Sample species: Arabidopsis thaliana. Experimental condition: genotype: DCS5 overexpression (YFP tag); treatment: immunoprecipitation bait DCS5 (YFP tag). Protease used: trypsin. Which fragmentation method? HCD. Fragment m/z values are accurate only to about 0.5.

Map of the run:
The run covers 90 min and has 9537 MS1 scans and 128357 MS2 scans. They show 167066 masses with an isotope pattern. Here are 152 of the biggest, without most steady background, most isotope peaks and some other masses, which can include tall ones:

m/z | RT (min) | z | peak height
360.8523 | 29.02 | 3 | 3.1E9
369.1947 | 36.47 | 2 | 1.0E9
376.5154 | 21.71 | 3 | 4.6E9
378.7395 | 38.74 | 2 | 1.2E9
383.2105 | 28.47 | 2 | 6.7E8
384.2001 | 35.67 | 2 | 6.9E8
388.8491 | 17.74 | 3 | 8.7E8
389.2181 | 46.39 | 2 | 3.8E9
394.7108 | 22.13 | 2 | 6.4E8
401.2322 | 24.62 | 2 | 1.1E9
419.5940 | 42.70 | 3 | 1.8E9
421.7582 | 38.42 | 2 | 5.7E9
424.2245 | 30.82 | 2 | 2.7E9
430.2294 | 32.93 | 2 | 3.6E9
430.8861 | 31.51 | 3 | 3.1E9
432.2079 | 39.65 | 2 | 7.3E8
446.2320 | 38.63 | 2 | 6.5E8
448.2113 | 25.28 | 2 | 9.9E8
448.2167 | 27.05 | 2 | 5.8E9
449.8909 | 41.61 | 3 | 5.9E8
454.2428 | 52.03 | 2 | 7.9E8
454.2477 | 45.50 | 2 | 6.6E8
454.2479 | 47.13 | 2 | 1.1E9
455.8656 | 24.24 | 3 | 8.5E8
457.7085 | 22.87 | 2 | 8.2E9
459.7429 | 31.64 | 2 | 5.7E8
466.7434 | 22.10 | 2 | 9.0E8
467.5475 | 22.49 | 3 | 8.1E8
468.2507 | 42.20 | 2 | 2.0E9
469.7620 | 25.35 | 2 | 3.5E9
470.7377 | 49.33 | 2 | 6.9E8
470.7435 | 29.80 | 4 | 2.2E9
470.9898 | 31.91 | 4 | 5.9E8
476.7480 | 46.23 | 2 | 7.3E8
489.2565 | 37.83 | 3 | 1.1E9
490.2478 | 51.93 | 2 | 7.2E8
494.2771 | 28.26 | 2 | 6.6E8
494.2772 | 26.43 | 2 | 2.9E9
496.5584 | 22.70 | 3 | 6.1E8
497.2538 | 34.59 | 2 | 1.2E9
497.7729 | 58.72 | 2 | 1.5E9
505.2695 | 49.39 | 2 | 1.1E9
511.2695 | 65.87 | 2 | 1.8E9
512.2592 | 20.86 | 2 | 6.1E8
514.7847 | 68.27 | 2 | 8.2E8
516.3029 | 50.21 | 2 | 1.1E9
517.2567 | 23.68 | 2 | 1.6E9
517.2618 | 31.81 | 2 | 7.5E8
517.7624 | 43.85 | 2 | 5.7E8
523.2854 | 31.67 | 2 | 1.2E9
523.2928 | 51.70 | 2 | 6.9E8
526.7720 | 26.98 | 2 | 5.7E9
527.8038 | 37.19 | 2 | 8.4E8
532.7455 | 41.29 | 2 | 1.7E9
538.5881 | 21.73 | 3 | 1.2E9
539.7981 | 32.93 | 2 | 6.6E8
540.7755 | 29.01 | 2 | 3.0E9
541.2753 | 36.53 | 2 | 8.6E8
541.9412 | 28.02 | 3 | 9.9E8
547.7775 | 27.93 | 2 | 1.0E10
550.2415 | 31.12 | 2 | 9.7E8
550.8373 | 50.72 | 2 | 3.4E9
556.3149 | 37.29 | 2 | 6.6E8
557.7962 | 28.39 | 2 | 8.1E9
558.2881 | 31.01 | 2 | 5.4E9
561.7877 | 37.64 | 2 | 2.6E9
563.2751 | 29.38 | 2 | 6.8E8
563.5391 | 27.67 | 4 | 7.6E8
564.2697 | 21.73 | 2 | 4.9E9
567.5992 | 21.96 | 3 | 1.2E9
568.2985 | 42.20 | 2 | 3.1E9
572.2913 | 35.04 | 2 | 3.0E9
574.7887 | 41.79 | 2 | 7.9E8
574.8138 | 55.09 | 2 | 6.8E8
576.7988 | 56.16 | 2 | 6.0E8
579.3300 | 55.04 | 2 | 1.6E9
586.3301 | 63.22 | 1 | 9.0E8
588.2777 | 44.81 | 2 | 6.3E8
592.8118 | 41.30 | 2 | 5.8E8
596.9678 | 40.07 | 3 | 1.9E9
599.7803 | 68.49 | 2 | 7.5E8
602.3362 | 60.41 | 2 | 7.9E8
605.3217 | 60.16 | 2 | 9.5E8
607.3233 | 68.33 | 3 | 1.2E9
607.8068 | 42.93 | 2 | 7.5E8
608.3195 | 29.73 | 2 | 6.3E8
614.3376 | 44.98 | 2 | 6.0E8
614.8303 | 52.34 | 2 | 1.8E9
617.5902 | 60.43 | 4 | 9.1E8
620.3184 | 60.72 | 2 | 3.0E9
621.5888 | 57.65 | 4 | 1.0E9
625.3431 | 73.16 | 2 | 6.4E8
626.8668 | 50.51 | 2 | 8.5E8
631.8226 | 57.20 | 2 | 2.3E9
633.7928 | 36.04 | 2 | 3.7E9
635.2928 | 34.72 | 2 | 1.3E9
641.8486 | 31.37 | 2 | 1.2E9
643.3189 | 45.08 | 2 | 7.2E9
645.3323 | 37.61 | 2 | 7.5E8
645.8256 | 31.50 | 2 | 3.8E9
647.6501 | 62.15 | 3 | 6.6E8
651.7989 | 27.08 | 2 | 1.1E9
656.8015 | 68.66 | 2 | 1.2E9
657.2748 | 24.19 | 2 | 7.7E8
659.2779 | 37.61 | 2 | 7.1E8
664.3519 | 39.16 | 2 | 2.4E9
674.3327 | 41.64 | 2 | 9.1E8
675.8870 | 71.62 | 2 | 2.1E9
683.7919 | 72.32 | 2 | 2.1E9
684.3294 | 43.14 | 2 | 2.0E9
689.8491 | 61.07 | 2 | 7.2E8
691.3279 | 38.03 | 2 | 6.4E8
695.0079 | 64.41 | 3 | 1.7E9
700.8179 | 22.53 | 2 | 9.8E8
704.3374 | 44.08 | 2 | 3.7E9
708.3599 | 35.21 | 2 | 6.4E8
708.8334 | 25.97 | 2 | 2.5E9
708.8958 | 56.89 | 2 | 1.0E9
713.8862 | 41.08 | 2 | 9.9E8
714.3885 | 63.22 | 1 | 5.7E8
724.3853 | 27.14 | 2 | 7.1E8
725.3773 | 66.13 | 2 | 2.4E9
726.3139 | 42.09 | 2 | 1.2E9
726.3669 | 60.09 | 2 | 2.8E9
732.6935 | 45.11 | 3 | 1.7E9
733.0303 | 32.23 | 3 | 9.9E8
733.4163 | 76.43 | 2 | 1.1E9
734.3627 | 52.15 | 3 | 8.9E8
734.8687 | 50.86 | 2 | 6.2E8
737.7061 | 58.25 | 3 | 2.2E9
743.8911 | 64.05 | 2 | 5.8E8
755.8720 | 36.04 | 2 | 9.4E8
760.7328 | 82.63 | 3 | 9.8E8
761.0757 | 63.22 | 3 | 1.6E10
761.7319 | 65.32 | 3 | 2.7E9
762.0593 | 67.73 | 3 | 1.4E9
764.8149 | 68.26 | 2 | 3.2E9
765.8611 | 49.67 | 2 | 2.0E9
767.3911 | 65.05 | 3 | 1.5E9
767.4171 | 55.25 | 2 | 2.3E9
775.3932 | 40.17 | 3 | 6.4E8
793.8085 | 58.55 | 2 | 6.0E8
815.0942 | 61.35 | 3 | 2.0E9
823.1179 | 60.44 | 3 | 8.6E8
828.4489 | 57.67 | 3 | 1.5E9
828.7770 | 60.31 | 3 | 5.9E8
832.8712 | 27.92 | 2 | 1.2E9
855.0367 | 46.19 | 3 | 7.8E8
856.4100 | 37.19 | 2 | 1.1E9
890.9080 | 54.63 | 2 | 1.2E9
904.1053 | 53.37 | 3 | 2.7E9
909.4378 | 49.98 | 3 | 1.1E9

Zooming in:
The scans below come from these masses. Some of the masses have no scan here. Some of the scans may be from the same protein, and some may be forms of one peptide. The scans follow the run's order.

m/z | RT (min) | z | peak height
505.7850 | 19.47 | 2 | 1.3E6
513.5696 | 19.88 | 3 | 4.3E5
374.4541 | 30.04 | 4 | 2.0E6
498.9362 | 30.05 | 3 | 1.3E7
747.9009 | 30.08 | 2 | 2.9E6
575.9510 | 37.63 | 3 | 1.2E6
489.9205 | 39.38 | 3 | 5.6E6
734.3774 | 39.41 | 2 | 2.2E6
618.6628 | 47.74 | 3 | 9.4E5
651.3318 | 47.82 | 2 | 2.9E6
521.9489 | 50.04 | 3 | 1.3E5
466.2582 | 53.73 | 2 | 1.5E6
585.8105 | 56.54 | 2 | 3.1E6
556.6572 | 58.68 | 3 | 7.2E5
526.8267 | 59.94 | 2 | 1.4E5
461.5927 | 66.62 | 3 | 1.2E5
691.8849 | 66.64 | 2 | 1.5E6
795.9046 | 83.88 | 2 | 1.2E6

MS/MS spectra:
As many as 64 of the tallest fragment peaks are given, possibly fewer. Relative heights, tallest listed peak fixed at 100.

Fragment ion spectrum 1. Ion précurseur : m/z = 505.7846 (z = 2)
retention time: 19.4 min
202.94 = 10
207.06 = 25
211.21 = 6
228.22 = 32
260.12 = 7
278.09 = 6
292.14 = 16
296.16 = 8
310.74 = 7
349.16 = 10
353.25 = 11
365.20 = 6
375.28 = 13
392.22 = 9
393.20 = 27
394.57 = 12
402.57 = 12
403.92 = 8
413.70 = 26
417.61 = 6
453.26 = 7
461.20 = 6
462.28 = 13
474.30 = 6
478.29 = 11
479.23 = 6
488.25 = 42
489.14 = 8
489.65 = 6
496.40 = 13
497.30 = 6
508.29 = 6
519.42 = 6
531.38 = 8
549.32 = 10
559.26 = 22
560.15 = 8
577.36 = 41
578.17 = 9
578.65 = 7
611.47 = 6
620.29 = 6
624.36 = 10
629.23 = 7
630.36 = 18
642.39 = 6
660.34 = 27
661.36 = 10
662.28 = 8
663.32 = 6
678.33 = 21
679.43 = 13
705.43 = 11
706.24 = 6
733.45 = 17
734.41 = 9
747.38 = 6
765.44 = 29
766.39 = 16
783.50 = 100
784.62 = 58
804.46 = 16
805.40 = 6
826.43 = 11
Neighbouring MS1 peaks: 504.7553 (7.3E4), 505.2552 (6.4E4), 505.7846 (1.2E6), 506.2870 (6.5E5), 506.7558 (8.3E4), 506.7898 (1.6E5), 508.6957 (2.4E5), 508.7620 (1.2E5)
Labelled peaks: [(207.06, "y2 +TS"), (278.09, "y3 +A"), (783.50, "y8"), (392.22, "y8++"), (228.22, "b2 +VK"), (519.42, "b5 +PGH"), (620.29, "b6 +T"), (733.45, "b7 +I"), (804.46, "b8 +A"), (474.30, "y5-H2O"), (765.44, "y8-H2O"), (211.21, "b2-NH3"), (365.20, "b4-NH3"), (705.43, "a7"), (734.41, "b7 M+1"), (766.39, "y8-H2O M+1"), (784.62, "y8 M+1"), (805.40, "b8 M+1")]
Suggested sequence: VKPGHTIATS
Assignment confidence: 0.99

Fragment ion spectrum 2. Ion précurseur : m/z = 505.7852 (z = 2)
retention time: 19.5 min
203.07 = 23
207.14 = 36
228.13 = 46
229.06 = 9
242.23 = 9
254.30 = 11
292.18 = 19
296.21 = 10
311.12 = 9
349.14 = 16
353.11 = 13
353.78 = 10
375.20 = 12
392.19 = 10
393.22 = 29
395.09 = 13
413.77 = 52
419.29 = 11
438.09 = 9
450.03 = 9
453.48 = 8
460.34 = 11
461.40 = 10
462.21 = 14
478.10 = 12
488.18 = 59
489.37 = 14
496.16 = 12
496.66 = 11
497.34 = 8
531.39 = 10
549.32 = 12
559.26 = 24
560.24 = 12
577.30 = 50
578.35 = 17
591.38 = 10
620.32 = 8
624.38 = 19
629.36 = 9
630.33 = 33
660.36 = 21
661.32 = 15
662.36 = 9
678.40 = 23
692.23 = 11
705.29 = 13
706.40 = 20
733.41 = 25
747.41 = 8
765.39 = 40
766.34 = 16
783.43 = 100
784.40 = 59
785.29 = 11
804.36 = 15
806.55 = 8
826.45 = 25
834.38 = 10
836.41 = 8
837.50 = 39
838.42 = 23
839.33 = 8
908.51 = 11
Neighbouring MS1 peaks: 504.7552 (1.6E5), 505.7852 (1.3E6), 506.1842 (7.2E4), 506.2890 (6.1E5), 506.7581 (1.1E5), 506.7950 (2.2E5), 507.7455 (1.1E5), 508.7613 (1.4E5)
The same precursor as scan 1 and at about the same time. Recurring here: that scan's b2, b6, b7, b8, y2 and y8.
Labelled peaks: [(207.14, "y2 +TS"), (629.36, "y6"), (783.43, "y8 +PG"), (228.13, "b2 +VK"), (620.32, "b6"), (733.41, "b7 +I"), (804.36, "b8 +A"), (453.48, "b9++ +T"), (496.66, "precursor-H2O++"), (784.40, "y8 M+1")]
Suggested sequence: VKPGHTIATS
Assignment confidence: 0.98

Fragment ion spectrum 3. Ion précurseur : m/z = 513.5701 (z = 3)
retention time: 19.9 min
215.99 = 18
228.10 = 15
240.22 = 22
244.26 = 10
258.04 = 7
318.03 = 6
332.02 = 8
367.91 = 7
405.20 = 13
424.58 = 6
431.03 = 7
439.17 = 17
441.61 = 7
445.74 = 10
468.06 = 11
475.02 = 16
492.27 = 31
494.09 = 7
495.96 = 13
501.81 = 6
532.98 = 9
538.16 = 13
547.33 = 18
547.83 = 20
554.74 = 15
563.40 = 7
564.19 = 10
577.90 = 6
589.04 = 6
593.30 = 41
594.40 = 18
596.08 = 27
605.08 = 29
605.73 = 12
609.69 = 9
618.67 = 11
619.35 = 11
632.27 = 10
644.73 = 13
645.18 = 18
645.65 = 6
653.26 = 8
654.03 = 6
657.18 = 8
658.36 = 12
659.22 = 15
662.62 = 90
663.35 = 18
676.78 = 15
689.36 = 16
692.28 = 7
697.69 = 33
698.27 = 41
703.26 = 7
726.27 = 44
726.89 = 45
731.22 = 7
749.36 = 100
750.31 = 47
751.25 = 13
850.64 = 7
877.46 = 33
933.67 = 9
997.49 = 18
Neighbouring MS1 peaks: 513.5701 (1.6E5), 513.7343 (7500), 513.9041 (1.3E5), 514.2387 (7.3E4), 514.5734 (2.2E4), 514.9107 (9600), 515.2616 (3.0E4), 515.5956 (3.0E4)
Labelled peaks: [(405.20, "y3 +TER"), (492.27, "y4 +S"), (593.30, "y5 +T"), (692.28, "y6 +V"), (749.36, "y7 +G"), (877.46, "y8 +K"), (439.17, "y8++"), (547.33, "y10++ +SE"), (605.08, "y11++ +D"), (662.62, "y12++ +D"), (698.27, "y13++ +A"), (726.27, "y14++ +G"), (215.99, "b3 +SGA"), (594.40, "y5 M+1"), (750.31, "y7 M+1")]
Suggested sequence: SGADDSEKGVTSTER
Assignment confidence: 0.99

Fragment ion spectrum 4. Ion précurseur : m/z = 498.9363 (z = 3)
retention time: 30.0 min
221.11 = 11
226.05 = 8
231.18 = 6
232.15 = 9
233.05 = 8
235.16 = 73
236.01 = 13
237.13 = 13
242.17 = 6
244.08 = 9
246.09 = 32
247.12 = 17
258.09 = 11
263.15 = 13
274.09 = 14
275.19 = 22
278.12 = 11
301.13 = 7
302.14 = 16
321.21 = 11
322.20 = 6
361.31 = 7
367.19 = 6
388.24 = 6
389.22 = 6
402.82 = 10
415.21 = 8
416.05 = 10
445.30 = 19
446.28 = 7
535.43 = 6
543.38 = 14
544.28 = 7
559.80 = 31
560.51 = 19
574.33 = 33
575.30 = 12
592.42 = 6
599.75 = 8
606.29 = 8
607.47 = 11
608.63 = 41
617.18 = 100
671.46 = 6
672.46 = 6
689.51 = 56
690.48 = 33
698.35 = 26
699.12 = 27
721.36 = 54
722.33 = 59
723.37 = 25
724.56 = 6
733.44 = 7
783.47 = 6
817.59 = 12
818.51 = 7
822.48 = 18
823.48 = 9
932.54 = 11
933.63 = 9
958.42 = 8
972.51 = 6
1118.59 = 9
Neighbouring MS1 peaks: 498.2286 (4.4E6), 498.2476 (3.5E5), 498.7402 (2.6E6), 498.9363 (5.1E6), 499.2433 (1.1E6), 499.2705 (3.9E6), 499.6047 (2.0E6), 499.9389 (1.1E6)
Labelled peaks: [(275.19, "y2 +KK"), (388.24, "y3 +L"), (535.43, "y4 +F"), (592.42, "y5 +G"), (689.51, "y6 +P"), (817.59, "y7 +K"), (932.54, "y8 +D"), (1118.59, "y10 +GE"), (559.80, "y10++"), (617.18, "y11++ +N"), (698.35, "y12++ +Y"), (263.15, "b2 +VY"), (574.33, "y5-H2O"), (235.16, "a2"), (575.30, "y5-H2O M+1"), (690.48, "y6 M+1"), (818.51, "y7 M+1")]
Suggested sequence: VYNGEDKPGFLKK
Assignment confidence: 0.99

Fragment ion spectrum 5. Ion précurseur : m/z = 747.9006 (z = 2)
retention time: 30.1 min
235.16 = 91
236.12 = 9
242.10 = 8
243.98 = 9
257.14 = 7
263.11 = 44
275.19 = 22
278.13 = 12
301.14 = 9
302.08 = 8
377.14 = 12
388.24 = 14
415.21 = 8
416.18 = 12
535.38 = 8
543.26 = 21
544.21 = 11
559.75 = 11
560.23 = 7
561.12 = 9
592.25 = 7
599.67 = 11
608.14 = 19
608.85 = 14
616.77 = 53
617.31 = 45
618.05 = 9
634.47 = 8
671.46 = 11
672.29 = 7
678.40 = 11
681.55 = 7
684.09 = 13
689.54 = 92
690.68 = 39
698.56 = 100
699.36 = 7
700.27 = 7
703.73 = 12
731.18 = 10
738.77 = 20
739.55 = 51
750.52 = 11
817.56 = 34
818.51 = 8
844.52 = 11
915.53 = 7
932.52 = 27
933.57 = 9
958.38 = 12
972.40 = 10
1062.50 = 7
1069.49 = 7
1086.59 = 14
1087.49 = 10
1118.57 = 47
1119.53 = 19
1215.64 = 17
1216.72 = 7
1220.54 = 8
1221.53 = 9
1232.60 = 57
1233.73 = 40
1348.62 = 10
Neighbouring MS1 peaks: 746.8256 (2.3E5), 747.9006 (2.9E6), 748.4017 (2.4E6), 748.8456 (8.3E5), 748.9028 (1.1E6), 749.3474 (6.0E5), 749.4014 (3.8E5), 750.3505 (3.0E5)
Same neutral mass as scan 4, in a different charge state and at about the same time. The peaks in common include that scan's y5, y6, y7, y8, y10, y10++, y11++ and y12++.
Labelled peaks: [(275.19, "y2 +KK"), (388.24, "y3 +L"), (535.38, "y4 +F"), (592.25, "y5 +G"), (689.54, "y6 +P"), (817.56, "y7 +K"), (932.52, "y8 +D"), (1118.57, "y10 +GE"), (559.75, "y10++"), (1232.60, "y11 +N"), (616.77, "y11++"), (698.56, "y12++ +Y"), (263.11, "b2 +VY"), (377.14, "b3 +N"), (1220.54, "b11"), (1348.62, "b12 +K"), (257.14, "y2-H2O"), (915.53, "y8-NH3"), (1215.64, "y11-NH3"), (416.18, "b4-H2O"), (235.16, "a2"), (738.77, "precursor-H2O++"), (690.68, "y6 M+1"), (818.51, "y7 M+1"), (933.57, "y8 M+1"), (1119.53, "y10 M+1"), (1216.72, "y11-NH3 M+1"), (1233.73, "y11 M+1")]
Suggested sequence: VYNGEDKPGFLKK
Assignment confidence: 0.99

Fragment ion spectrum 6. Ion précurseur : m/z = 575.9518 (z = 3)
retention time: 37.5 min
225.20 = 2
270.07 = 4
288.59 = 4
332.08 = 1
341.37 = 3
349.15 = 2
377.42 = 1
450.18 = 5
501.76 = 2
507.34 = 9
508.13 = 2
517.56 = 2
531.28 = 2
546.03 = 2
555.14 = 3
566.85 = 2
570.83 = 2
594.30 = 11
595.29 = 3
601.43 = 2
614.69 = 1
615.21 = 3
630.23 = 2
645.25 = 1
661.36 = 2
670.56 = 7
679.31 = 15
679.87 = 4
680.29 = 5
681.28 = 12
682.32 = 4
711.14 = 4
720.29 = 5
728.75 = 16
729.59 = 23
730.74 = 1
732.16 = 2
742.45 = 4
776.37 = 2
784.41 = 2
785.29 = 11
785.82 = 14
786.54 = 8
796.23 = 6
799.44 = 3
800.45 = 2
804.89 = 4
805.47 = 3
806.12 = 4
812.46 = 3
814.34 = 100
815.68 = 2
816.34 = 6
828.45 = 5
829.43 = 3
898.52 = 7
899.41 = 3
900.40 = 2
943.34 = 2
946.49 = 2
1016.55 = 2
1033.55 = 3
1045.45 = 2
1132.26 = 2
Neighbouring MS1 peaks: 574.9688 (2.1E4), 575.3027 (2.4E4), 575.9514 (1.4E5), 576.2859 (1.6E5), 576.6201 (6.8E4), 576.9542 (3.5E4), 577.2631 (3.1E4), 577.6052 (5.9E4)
Labelled peaks: [(450.18, "y4"), (507.34, "y5 +G"), (594.30, "y6 +S"), (681.28, "y7 +S"), (828.45, "y8 +F"), (679.31, "y12++"), (728.75, "y13++ +V"), (785.82, "y14++ +L"), (814.34, "y15++ +G"), (270.07, "b3 +VGL"), (898.52, "b8"), (1045.45, "b9 +F"), (595.29, "y6 M+1"), (682.32, "y7 M+1"), (829.43, "y8 M+1"), (899.41, "b8 M+1")]
Suggested sequence: VGLVEREDFSSGTSSR
Assignment confidence: 0.99

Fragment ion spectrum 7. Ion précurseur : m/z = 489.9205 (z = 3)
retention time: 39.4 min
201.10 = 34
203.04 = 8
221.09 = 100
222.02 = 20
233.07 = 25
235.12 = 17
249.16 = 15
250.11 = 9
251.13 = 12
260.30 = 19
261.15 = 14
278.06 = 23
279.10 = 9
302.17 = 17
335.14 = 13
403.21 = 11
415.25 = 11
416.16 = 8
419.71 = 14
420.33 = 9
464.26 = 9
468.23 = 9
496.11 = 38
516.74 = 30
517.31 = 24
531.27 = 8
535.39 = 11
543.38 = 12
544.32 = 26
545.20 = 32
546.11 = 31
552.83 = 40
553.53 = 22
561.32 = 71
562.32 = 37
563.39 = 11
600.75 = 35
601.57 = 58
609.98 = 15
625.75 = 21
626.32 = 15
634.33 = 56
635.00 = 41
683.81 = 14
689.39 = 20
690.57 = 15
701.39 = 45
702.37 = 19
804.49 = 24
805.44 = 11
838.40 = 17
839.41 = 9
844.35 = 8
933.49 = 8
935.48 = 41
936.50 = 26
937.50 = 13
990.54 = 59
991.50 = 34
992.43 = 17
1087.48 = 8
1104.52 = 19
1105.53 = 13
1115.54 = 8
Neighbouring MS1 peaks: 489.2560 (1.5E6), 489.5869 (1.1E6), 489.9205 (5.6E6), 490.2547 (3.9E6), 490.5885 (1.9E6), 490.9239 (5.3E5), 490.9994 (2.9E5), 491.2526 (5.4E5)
Labelled peaks: [(260.30, "y2 +LK"), (464.26, "y4 +GF"), (561.32, "y5 +P"), (689.39, "y6 +K"), (804.49, "y7 +D"), (403.21, "y7++"), (933.49, "y8 +E"), (990.54, "y9 +G"), (496.11, "y9++"), (1104.52, "y10 +N"), (552.83, "y10++"), (634.33, "y11++ +Y"), (683.81, "y12++ +V"), (201.10, "b2 +TV"), (535.39, "b5 +YNG"), (531.27, "b10++"), (543.38, "y5-H2O"), (517.31, "b5-H2O"), (805.44, "y7 M+1"), (991.50, "y9 M+1"), (1105.53, "y10 M+1")]
Suggested sequence: TVYNGEDKPGFLK
Assignment confidence: 0.99

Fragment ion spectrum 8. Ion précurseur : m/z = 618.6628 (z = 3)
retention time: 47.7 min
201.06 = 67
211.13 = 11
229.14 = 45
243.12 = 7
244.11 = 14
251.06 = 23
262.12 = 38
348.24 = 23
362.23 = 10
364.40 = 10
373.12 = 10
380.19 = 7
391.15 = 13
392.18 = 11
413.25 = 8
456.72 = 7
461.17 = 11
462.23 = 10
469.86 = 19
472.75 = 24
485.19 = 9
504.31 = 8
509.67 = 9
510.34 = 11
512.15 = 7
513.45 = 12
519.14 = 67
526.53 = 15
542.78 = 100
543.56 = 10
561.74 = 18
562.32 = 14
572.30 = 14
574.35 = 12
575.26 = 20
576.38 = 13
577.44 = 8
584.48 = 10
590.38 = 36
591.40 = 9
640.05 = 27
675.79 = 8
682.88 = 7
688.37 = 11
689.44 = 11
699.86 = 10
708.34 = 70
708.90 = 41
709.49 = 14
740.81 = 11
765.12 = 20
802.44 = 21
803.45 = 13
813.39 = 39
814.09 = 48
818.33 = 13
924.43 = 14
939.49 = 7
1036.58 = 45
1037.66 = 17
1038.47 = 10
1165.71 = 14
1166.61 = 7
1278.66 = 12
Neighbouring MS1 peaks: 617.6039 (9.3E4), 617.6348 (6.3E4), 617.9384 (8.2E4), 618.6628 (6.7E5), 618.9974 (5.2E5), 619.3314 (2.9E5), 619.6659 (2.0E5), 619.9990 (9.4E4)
Labelled peaks: [(262.12, "y2 +DK"), (391.15, "y3 +E"), (504.31, "y4 +L"), (688.37, "y6 +LA"), (802.44, "y7 +N"), (939.49, "y8 +H"), (1036.58, "y9 +P"), (519.14, "y9++"), (1165.71, "y10 +E"), (1278.66, "y11 +L"), (640.05, "y11++"), (708.34, "y12++ +H"), (472.75, "y12+++"), (765.12, "y13++ +I"), (813.39, "y14++ +P"), (542.78, "y14+++"), (229.14, "b2 +VE"), (689.44, "b6"), (818.33, "b7 +E"), (1166.61, "b10 +PHN"), (675.79, "b12++ +LA"), (244.11, "y2-H2O"), (211.13, "b2-H2O"), (201.06, "a2"), (803.45, "y7 M+1"), (1037.66, "y9 M+1")]
Suggested sequence: VEPIHLEPHNLALEDK
Assignment confidence: 0.99

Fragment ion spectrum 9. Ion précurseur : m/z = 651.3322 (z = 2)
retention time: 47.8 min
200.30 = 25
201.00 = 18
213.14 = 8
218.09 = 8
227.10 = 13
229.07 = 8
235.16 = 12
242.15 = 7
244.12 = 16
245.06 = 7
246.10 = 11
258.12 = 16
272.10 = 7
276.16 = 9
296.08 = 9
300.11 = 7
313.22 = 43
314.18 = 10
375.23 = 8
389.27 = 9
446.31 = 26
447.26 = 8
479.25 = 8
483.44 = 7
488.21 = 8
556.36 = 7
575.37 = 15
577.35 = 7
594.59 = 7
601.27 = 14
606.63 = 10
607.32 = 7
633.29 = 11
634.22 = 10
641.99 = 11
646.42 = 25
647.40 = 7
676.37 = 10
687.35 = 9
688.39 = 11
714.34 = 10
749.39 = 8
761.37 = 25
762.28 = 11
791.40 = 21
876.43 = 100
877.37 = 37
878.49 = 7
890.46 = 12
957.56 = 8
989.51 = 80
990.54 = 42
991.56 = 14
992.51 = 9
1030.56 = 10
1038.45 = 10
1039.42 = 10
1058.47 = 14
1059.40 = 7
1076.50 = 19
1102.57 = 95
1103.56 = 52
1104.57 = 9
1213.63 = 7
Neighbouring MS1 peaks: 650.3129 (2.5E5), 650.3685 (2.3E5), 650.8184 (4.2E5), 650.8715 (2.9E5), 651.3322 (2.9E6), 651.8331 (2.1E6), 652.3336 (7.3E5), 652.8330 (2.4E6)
Labelled peaks: [(276.16, "y2 +EK"), (389.27, "y3 +L"), (446.31, "y4 +G"), (575.37, "y5 +E"), (646.42, "y6 +A"), (761.37, "y7 +D"), (876.43, "y8 +D"), (989.51, "y9 +I"), (1102.57, "y10 +L"), (313.22, "b3 +AQL"), (258.12, "y2-H2O"), (1213.63, "y11-NH3"), (447.26, "y4 M+1"), (647.40, "y6 M+1"), (762.28, "y7 M+1"), (877.37, "y8 M+1"), (990.54, "y9 M+1"), (1103.56, "y10 M+1")]
Suggested sequence: AQLIDDAEGLEK
Assignment confidence: 0.99

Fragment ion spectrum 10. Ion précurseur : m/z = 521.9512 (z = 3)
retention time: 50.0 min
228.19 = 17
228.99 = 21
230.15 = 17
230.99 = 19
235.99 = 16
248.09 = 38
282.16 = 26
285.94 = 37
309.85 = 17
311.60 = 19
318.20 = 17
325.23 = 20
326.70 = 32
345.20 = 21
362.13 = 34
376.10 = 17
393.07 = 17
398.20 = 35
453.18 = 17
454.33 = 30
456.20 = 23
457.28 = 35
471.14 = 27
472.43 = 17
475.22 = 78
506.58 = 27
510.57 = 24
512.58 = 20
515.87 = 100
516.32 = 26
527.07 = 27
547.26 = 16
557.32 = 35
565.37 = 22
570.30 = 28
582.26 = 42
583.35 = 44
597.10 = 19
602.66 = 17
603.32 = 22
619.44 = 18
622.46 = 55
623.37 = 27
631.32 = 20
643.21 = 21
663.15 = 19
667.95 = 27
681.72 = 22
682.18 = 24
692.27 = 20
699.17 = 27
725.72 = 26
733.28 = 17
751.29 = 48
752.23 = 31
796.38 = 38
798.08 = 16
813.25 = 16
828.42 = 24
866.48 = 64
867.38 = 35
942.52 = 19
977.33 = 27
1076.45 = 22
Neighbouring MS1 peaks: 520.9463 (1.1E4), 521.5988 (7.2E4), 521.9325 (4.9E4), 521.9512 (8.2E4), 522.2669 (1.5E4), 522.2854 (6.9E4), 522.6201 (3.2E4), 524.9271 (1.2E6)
Labelled peaks: [(248.09, "y2 +TK"), (362.13, "y3 +N"), (475.22, "y4 +L"), (622.46, "y5 +F"), (311.60, "y5++"), (751.29, "y6 +E"), (376.10, "y6++"), (866.48, "y7 +D"), (547.26, "y9++ +QV"), (667.95, "y11++ +LK"), (471.14, "b4"), (942.52, "b8"), (1076.45, "y9-NH3"), (453.18, "b4-H2O"), (582.26, "b5-NH3"), (398.20, "b7-H2O++"), (515.87, "precursor-H2O+++"), (623.37, "y5 M+1"), (867.38, "y7 M+1")]
Suggested sequence: QTLKQVDEFLNTK
Assignment confidence: 0.99

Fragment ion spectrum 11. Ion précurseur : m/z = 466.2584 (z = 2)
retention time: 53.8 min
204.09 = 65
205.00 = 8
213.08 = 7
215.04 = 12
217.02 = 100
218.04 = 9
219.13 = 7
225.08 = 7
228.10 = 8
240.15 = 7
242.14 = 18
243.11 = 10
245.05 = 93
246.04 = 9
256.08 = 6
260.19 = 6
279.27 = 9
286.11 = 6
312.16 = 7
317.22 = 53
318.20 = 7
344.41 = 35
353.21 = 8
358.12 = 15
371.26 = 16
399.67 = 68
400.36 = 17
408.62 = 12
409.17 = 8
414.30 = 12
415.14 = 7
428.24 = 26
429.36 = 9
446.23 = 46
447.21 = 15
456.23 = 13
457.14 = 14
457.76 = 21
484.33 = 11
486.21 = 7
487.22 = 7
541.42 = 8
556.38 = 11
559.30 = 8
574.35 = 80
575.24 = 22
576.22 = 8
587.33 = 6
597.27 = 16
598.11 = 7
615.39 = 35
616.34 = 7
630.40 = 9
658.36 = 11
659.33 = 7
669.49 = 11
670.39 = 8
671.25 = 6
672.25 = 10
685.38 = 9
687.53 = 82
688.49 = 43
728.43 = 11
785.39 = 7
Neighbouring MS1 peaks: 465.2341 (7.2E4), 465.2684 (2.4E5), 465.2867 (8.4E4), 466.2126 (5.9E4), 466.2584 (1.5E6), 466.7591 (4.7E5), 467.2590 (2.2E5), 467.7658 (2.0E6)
Labelled peaks: [(204.09, "y2 +GK"), (317.22, "y3 +I"), (446.23, "y4 +E"), (574.35, "y5 +K"), (687.53, "y6 +L"), (344.41, "y6++"), (245.05, "b2 +DE"), (358.12, "b3 +L"), (486.21, "b4 +K"), (615.39, "b5 +E"), (728.43, "b6 +I"), (785.39, "b7 +G"), (428.24, "y4-H2O"), (597.27, "b5-H2O"), (217.02, "a2"), (587.33, "a5"), (457.14, "precursor-H2O++"), (429.36, "y4-H2O M+1"), (447.21, "y4 M+1"), (575.24, "y5 M+1"), (598.11, "b5-H2O M+1"), (616.34, "b5 M+1"), (688.49, "y6 M+1")]
Suggested sequence: DELKEIGK
Assignment confidence: 0.99

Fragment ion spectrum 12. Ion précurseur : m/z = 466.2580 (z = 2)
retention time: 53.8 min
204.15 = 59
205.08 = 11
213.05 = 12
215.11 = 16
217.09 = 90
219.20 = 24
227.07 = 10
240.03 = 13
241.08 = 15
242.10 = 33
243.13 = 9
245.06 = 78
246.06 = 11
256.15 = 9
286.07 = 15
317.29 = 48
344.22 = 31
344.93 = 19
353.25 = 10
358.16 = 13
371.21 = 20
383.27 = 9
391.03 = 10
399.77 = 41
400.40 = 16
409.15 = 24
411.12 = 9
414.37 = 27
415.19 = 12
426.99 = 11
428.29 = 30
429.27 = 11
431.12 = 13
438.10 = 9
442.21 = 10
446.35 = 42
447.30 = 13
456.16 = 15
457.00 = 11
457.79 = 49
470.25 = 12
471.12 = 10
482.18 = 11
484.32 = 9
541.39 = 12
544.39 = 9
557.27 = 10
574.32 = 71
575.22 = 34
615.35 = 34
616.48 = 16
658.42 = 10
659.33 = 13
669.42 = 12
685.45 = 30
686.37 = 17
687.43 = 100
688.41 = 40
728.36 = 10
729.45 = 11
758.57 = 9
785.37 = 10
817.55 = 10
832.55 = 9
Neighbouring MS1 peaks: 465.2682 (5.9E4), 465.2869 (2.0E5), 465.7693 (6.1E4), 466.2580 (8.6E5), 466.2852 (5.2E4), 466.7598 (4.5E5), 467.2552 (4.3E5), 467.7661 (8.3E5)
The same precursor as scan 11 and at about the same time. Shared peaks include scan 11's b6, b7, y2, y3, y4, y5, y6 and y6++.
Labelled peaks: [(204.15, "y2 +GK"), (317.29, "y3 +I"), (446.35, "y4 +E"), (574.32, "y5 +K"), (687.43, "y6 +L"), (344.22, "y6++"), (245.06, "b2 +DE"), (358.16, "b3 +L"), (615.35, "b5 +KE"), (728.36, "b6 +I"), (785.37, "b7 +G"), (428.29, "y4-H2O"), (669.42, "y6-H2O"), (227.07, "b2-H2O"), (217.09, "a2"), (447.30, "y4 M+1"), (575.22, "y5 M+1"), (616.48, "b5 M+1"), (688.41, "y6 M+1")]
Suggested sequence: DELKEIGK
Assignment confidence: 0.99

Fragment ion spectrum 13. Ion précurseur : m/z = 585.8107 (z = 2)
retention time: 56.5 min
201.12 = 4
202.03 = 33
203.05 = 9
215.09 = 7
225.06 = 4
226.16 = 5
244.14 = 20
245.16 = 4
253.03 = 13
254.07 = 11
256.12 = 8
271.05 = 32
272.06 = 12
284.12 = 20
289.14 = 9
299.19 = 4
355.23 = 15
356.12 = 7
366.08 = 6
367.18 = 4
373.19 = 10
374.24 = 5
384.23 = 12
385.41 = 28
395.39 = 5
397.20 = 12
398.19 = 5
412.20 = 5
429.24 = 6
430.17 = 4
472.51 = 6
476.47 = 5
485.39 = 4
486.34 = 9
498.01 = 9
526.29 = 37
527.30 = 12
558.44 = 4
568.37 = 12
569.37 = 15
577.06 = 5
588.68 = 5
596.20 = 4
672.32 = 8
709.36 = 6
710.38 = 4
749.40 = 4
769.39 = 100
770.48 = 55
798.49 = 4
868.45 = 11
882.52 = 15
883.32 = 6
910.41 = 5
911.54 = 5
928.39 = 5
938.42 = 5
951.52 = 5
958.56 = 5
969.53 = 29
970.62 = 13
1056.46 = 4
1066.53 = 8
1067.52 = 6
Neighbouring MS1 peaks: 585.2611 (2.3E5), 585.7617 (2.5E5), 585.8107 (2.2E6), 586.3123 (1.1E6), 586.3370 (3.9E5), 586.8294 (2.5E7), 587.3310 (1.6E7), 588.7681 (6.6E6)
Labelled peaks: [(244.14, "y2 +PK"), (373.19, "y3 +E"), (486.34, "y4 +I"), (672.32, "y5 +W"), (769.39, "y6 +P"), (385.41, "y6++"), (882.52, "y7 +L"), (969.53, "y8 +S"), (485.39, "y8++"), (1056.46, "y9 +S"), (202.03, "b2 +NS"), (289.14, "b3 +S"), (798.49, "b7"), (226.16, "y2-H2O"), (355.23, "y3-H2O"), (951.52, "y8-H2O"), (271.05, "b3-H2O"), (384.23, "b4-H2O"), (910.41, "b8-NH3"), (770.48, "y6 M+1"), (883.32, "y7 M+1"), (970.62, "y8 M+1")]
Suggested sequence: NSSLPWIEPK
Assignment confidence: 0.99

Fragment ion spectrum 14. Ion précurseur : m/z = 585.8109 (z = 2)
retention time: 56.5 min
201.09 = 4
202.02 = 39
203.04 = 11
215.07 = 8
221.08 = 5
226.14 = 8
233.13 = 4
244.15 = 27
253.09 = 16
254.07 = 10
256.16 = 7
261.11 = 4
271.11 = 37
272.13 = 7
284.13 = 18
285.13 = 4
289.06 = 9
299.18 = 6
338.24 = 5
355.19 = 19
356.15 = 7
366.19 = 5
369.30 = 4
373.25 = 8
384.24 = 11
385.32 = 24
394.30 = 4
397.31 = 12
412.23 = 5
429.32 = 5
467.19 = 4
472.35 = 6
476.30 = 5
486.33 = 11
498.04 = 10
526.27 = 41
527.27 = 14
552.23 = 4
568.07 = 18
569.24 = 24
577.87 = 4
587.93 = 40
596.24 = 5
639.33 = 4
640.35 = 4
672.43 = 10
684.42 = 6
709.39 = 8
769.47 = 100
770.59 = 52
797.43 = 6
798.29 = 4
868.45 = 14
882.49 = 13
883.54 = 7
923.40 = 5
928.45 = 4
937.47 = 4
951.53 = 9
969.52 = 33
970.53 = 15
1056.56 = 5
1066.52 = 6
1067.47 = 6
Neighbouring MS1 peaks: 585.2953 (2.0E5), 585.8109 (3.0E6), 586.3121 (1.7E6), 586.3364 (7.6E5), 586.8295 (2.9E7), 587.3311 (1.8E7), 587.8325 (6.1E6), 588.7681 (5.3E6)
Same precursor as scan 13 and at about the same time. Recurring here: that scan's y3, y4, y5, y6, y6++, y7, y8 and y9.
Labelled peaks: [(244.15, "y2 +PK"), (373.25, "y3 +E"), (486.33, "y4 +I"), (672.43, "y5 +W"), (769.47, "y6 +P"), (385.32, "y6++"), (882.49, "y7 +L"), (969.52, "y8 +S"), (1056.56, "y9 +S"), (202.02, "b2 +NS"), (289.06, "b3 +S"), (226.14, "y2-H2O"), (355.19, "y3-H2O"), (951.53, "y8-H2O"), (271.11, "b3-H2O"), (384.24, "b4-H2O"), (261.11, "a3"), (770.59, "y6 M+1"), (883.54, "y7 M+1"), (970.53, "y8 M+1")]
Suggested sequence: NSSLPWIEPK
Assignment confidence: 0.99

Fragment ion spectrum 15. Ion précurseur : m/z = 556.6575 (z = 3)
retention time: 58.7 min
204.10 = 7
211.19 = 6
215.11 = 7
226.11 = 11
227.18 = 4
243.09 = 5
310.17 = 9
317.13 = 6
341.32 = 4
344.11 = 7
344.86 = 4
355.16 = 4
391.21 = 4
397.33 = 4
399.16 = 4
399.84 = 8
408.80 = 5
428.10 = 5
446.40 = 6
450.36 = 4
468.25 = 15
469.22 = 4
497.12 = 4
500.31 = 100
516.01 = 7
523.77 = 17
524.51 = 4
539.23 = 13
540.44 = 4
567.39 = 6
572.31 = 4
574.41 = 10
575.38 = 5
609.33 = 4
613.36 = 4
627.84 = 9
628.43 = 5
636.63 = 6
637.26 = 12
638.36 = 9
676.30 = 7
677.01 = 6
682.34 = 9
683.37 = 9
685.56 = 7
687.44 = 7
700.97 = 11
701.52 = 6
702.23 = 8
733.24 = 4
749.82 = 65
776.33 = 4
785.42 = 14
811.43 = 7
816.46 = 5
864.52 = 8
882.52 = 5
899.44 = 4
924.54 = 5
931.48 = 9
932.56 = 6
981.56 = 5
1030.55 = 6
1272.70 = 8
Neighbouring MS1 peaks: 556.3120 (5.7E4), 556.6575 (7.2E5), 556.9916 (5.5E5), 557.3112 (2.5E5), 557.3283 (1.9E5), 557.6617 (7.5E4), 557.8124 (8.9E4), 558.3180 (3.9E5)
Against scan 11, this peptide measures about 736.45 Da heavier. Recurring here: scan 11's y2, y3, y4, y5 and y6. Moved by the same mass: scan 11's b2 to 981.56 (b9 here).
Labelled peaks: [(204.10, "y2 +GK"), (317.13, "y3 +I"), (446.40, "y4 +E"), (574.41, "y5 +K"), (687.44, "y6 +L"), (816.46, "y7 +E"), (408.80, "y7++"), (931.48, "y8 +D"), (1030.55, "y9 +V"), (516.01, "y9++"), (572.31, "y10++ +L"), (1272.70, "y11 +E"), (637.26, "y11++"), (700.97, "y12++ +K"), (749.82, "y13++ +P"), (500.31, "y13+++"), (785.42, "y14++ +A"), (523.77, "y14+++"), (981.56, "b9"), (676.30, "b12++ +LKE"), (627.84, "y11-H2O++"), (539.23, "b10-H2O++ or b10-NH3++"), (575.38, "y5 M+1"), (932.56, "y8 M+1")]
Suggested sequence: VAPKELVDELKEIGK
Assignment confidence: 0.99

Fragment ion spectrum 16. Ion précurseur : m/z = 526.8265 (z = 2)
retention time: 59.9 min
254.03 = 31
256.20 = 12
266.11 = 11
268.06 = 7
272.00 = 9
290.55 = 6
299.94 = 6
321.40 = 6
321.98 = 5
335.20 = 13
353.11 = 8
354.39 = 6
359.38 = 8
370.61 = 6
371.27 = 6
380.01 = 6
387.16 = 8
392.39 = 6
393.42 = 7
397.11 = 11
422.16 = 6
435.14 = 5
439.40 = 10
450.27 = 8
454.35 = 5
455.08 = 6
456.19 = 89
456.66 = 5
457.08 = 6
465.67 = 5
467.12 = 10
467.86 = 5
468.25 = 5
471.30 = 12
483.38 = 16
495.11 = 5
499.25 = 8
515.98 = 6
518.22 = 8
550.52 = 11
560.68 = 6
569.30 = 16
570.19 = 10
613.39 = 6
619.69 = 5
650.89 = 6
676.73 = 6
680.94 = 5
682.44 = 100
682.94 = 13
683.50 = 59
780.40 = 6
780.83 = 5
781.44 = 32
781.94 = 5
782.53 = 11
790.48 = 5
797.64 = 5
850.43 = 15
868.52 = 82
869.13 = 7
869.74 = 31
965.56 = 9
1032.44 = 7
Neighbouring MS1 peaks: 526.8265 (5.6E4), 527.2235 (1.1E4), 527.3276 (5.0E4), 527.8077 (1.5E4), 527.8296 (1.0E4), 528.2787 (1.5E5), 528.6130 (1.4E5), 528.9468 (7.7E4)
Labelled peaks: [(456.19, "y4"), (569.30, "y5 +I"), (682.44, "y6 +L"), (781.44, "y7 +V"), (868.52, "y8 +S"), (965.56, "y9 +P"), (483.38, "y9++"), (272.00, "b3 +SPS"), (371.27, "b4 +V"), (254.03, "b3-H2O"), (353.11, "b4-H2O"), (850.43, "a9 or y8-H2O")]
Suggested sequence: SPSVLIPALR
Assignment confidence: 0.99

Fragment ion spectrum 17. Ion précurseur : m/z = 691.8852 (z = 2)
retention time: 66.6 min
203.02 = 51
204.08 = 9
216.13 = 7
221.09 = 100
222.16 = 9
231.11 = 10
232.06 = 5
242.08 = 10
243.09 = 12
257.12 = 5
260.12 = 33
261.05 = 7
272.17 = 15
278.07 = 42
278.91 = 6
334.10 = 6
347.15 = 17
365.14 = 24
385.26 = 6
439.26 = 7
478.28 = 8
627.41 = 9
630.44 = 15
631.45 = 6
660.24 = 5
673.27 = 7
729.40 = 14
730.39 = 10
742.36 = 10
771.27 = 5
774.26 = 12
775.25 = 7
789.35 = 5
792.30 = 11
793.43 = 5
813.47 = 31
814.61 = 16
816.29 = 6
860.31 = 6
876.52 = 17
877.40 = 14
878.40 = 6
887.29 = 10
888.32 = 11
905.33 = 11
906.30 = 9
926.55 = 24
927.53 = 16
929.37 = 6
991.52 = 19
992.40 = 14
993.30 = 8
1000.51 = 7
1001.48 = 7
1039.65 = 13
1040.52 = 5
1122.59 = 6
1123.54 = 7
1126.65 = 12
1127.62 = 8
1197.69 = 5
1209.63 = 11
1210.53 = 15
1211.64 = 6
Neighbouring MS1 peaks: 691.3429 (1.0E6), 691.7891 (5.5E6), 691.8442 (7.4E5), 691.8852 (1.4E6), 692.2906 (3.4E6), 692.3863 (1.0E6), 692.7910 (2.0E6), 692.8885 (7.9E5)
Labelled peaks: [(272.17, "y2 +PR"), (385.26, "y3 +L"), (627.41, "y5 +EL"), (742.36, "y6 +D"), (813.47, "y7 +A"), (926.55, "y8 +L"), (1039.65, "y9 +L"), (1126.65, "y10 +S"), (1197.69, "y11 +A"), (257.12, "b3 +ANA"), (439.26, "b5-H2O"), (814.61, "y7 M+1"), (927.53, "y8 M+1"), (1040.52, "y9 M+1"), (1127.62, "y10 M+1")]
Suggested sequence: ANASLLADELLPR
Assignment confidence: 0.90

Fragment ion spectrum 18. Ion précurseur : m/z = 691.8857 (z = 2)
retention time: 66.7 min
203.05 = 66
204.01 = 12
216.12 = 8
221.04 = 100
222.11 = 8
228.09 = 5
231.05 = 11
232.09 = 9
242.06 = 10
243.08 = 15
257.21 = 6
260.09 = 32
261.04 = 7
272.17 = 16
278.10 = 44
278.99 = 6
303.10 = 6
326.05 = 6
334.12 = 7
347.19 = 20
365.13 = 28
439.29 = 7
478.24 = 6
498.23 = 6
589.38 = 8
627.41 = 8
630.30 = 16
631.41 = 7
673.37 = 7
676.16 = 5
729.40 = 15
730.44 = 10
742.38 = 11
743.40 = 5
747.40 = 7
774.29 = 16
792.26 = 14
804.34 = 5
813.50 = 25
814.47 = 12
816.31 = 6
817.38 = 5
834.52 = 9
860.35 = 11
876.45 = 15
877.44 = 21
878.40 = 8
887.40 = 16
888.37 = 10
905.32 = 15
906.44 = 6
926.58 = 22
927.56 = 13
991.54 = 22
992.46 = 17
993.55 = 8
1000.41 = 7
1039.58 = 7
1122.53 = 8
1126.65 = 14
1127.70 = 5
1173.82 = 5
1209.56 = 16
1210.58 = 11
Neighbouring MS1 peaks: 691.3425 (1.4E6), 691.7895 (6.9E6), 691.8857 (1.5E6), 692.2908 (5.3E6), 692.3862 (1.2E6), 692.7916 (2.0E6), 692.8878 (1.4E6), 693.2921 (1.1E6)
The same precursor as scan 17 and at about the same time. Recurring here: scan 17's b3, y2, y5, y6, y7, y8, y9 and y10.
Labelled peaks: [(272.17, "y2 +PR"), (498.23, "y4 +LL"), (627.41, "y5 +E"), (742.38, "y6 +D"), (813.50, "y7 +A"), (926.58, "y8 +L"), (1039.58, "y9 +L"), (1126.65, "y10 +S"), (257.21, "b3 +ANA"), (326.05, "b4-H2O"), (439.29, "b5-H2O"), (743.40, "y6 M+1"), (814.47, "y7 M+1"), (927.56, "y8 M+1"), (1127.70, "y10 M+1")]
Suggested sequence: ANASLLADELLPR
Assignment confidence: 0.90

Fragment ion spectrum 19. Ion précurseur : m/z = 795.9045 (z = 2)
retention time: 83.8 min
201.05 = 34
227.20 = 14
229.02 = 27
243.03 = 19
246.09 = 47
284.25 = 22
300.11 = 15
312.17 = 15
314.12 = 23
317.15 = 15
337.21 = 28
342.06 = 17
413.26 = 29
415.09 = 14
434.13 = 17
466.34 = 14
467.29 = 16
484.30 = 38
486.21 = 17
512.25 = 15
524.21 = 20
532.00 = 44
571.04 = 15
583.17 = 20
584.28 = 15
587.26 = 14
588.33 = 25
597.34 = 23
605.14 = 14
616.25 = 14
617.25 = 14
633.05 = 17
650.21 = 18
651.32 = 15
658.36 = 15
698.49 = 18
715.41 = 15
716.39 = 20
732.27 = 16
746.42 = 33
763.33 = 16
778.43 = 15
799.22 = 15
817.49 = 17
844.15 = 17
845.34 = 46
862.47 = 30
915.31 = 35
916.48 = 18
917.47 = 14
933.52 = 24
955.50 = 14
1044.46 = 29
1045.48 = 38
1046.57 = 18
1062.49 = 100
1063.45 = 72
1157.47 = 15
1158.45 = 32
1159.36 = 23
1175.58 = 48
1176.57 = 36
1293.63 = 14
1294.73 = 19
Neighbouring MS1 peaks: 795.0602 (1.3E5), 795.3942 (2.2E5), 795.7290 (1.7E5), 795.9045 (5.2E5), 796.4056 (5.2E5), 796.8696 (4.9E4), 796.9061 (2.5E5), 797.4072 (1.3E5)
Labelled peaks: [(246.09, "y2 +LN"), (317.15, "y3 +A"), (658.36, "y6 +ELV"), (434.13, "b4"), (650.21, "b6 +SE"), (763.33, "b7 +L"), (862.47, "b8 +V"), (933.52, "b9 +A"), (1062.49, "b10 +E"), (1175.58, "b11 +L"), (300.11, "y3-NH3"), (512.25, "y5-NH3"), (845.34, "b8-NH3"), (1044.46, "b10-H2O"), (1045.48, "b10-NH3"), (1157.47, "b11-H2O or y11"), (1046.57, "b10-NH3 M+1"), (1063.45, "b10 M+1"), (1176.57, "b11 M+1")]
Suggested sequence: FDGNSELVAELVALN
Assignment confidence: 0.99

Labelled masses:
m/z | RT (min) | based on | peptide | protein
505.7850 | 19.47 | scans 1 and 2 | VKPGHTIATS | At1g62640
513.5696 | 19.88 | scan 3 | SGADDSEKGVTSTER | SAC1
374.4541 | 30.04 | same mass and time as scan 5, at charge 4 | VYNGEDKPGFLKK | STR4
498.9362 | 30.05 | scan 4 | VYNGEDKPGFLKK | STR4
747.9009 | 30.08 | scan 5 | VYNGEDKPGFLKK | STR4
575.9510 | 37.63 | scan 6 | VGLVEREDFSSGTSSR | SDP6
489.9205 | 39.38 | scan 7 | TVYNGEDKPGFLK | STR4
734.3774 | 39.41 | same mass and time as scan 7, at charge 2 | TVYNGEDKPGFLK | STR4
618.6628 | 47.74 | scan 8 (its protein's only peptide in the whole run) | VEPIHLEPHNLALEDK | PDIL5-4 (rests on one peptide)
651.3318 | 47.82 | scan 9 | AQLIDDAEGLEK | IMPA2 (or a close relative)
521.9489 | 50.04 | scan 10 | QTLKQVDEFLNTK | STR4
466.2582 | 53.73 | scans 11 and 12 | DELKEIGK | STR4 (or a close relative)
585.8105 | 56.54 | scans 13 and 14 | NSSLPWIEPK | STR4
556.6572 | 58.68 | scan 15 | VAPKELVDELKEIGK | STR4
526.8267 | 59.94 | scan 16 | SPSVLIPALR | IMPA2 (or a close relative)
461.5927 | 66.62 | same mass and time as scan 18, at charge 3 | ANASLLADELLPR | EXO84B
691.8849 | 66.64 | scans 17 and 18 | ANASLLADELLPR | EXO84B
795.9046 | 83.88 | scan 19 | FDGNSELVAELVALN | STR4

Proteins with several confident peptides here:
- Scans 4, 5, 7, 10, 11, 12, 13, 14, 15 and 19: 7 peptides of Rhodanese-like domain-containing protein 4, chloroplastic (STR4, Q9M158). These scans cover residues 177-190, 209-223, 243-252 and 325-352 of its 466 residues. 1 of the peptides could also come from a close relative.
- Scans 9 and 16: 2 peptides of Importin subunit alpha-2 (IMPA2, F4JL11). These scans cover residues 302-311 and 464-475 of its 535 residues. Each could also come from a close relative.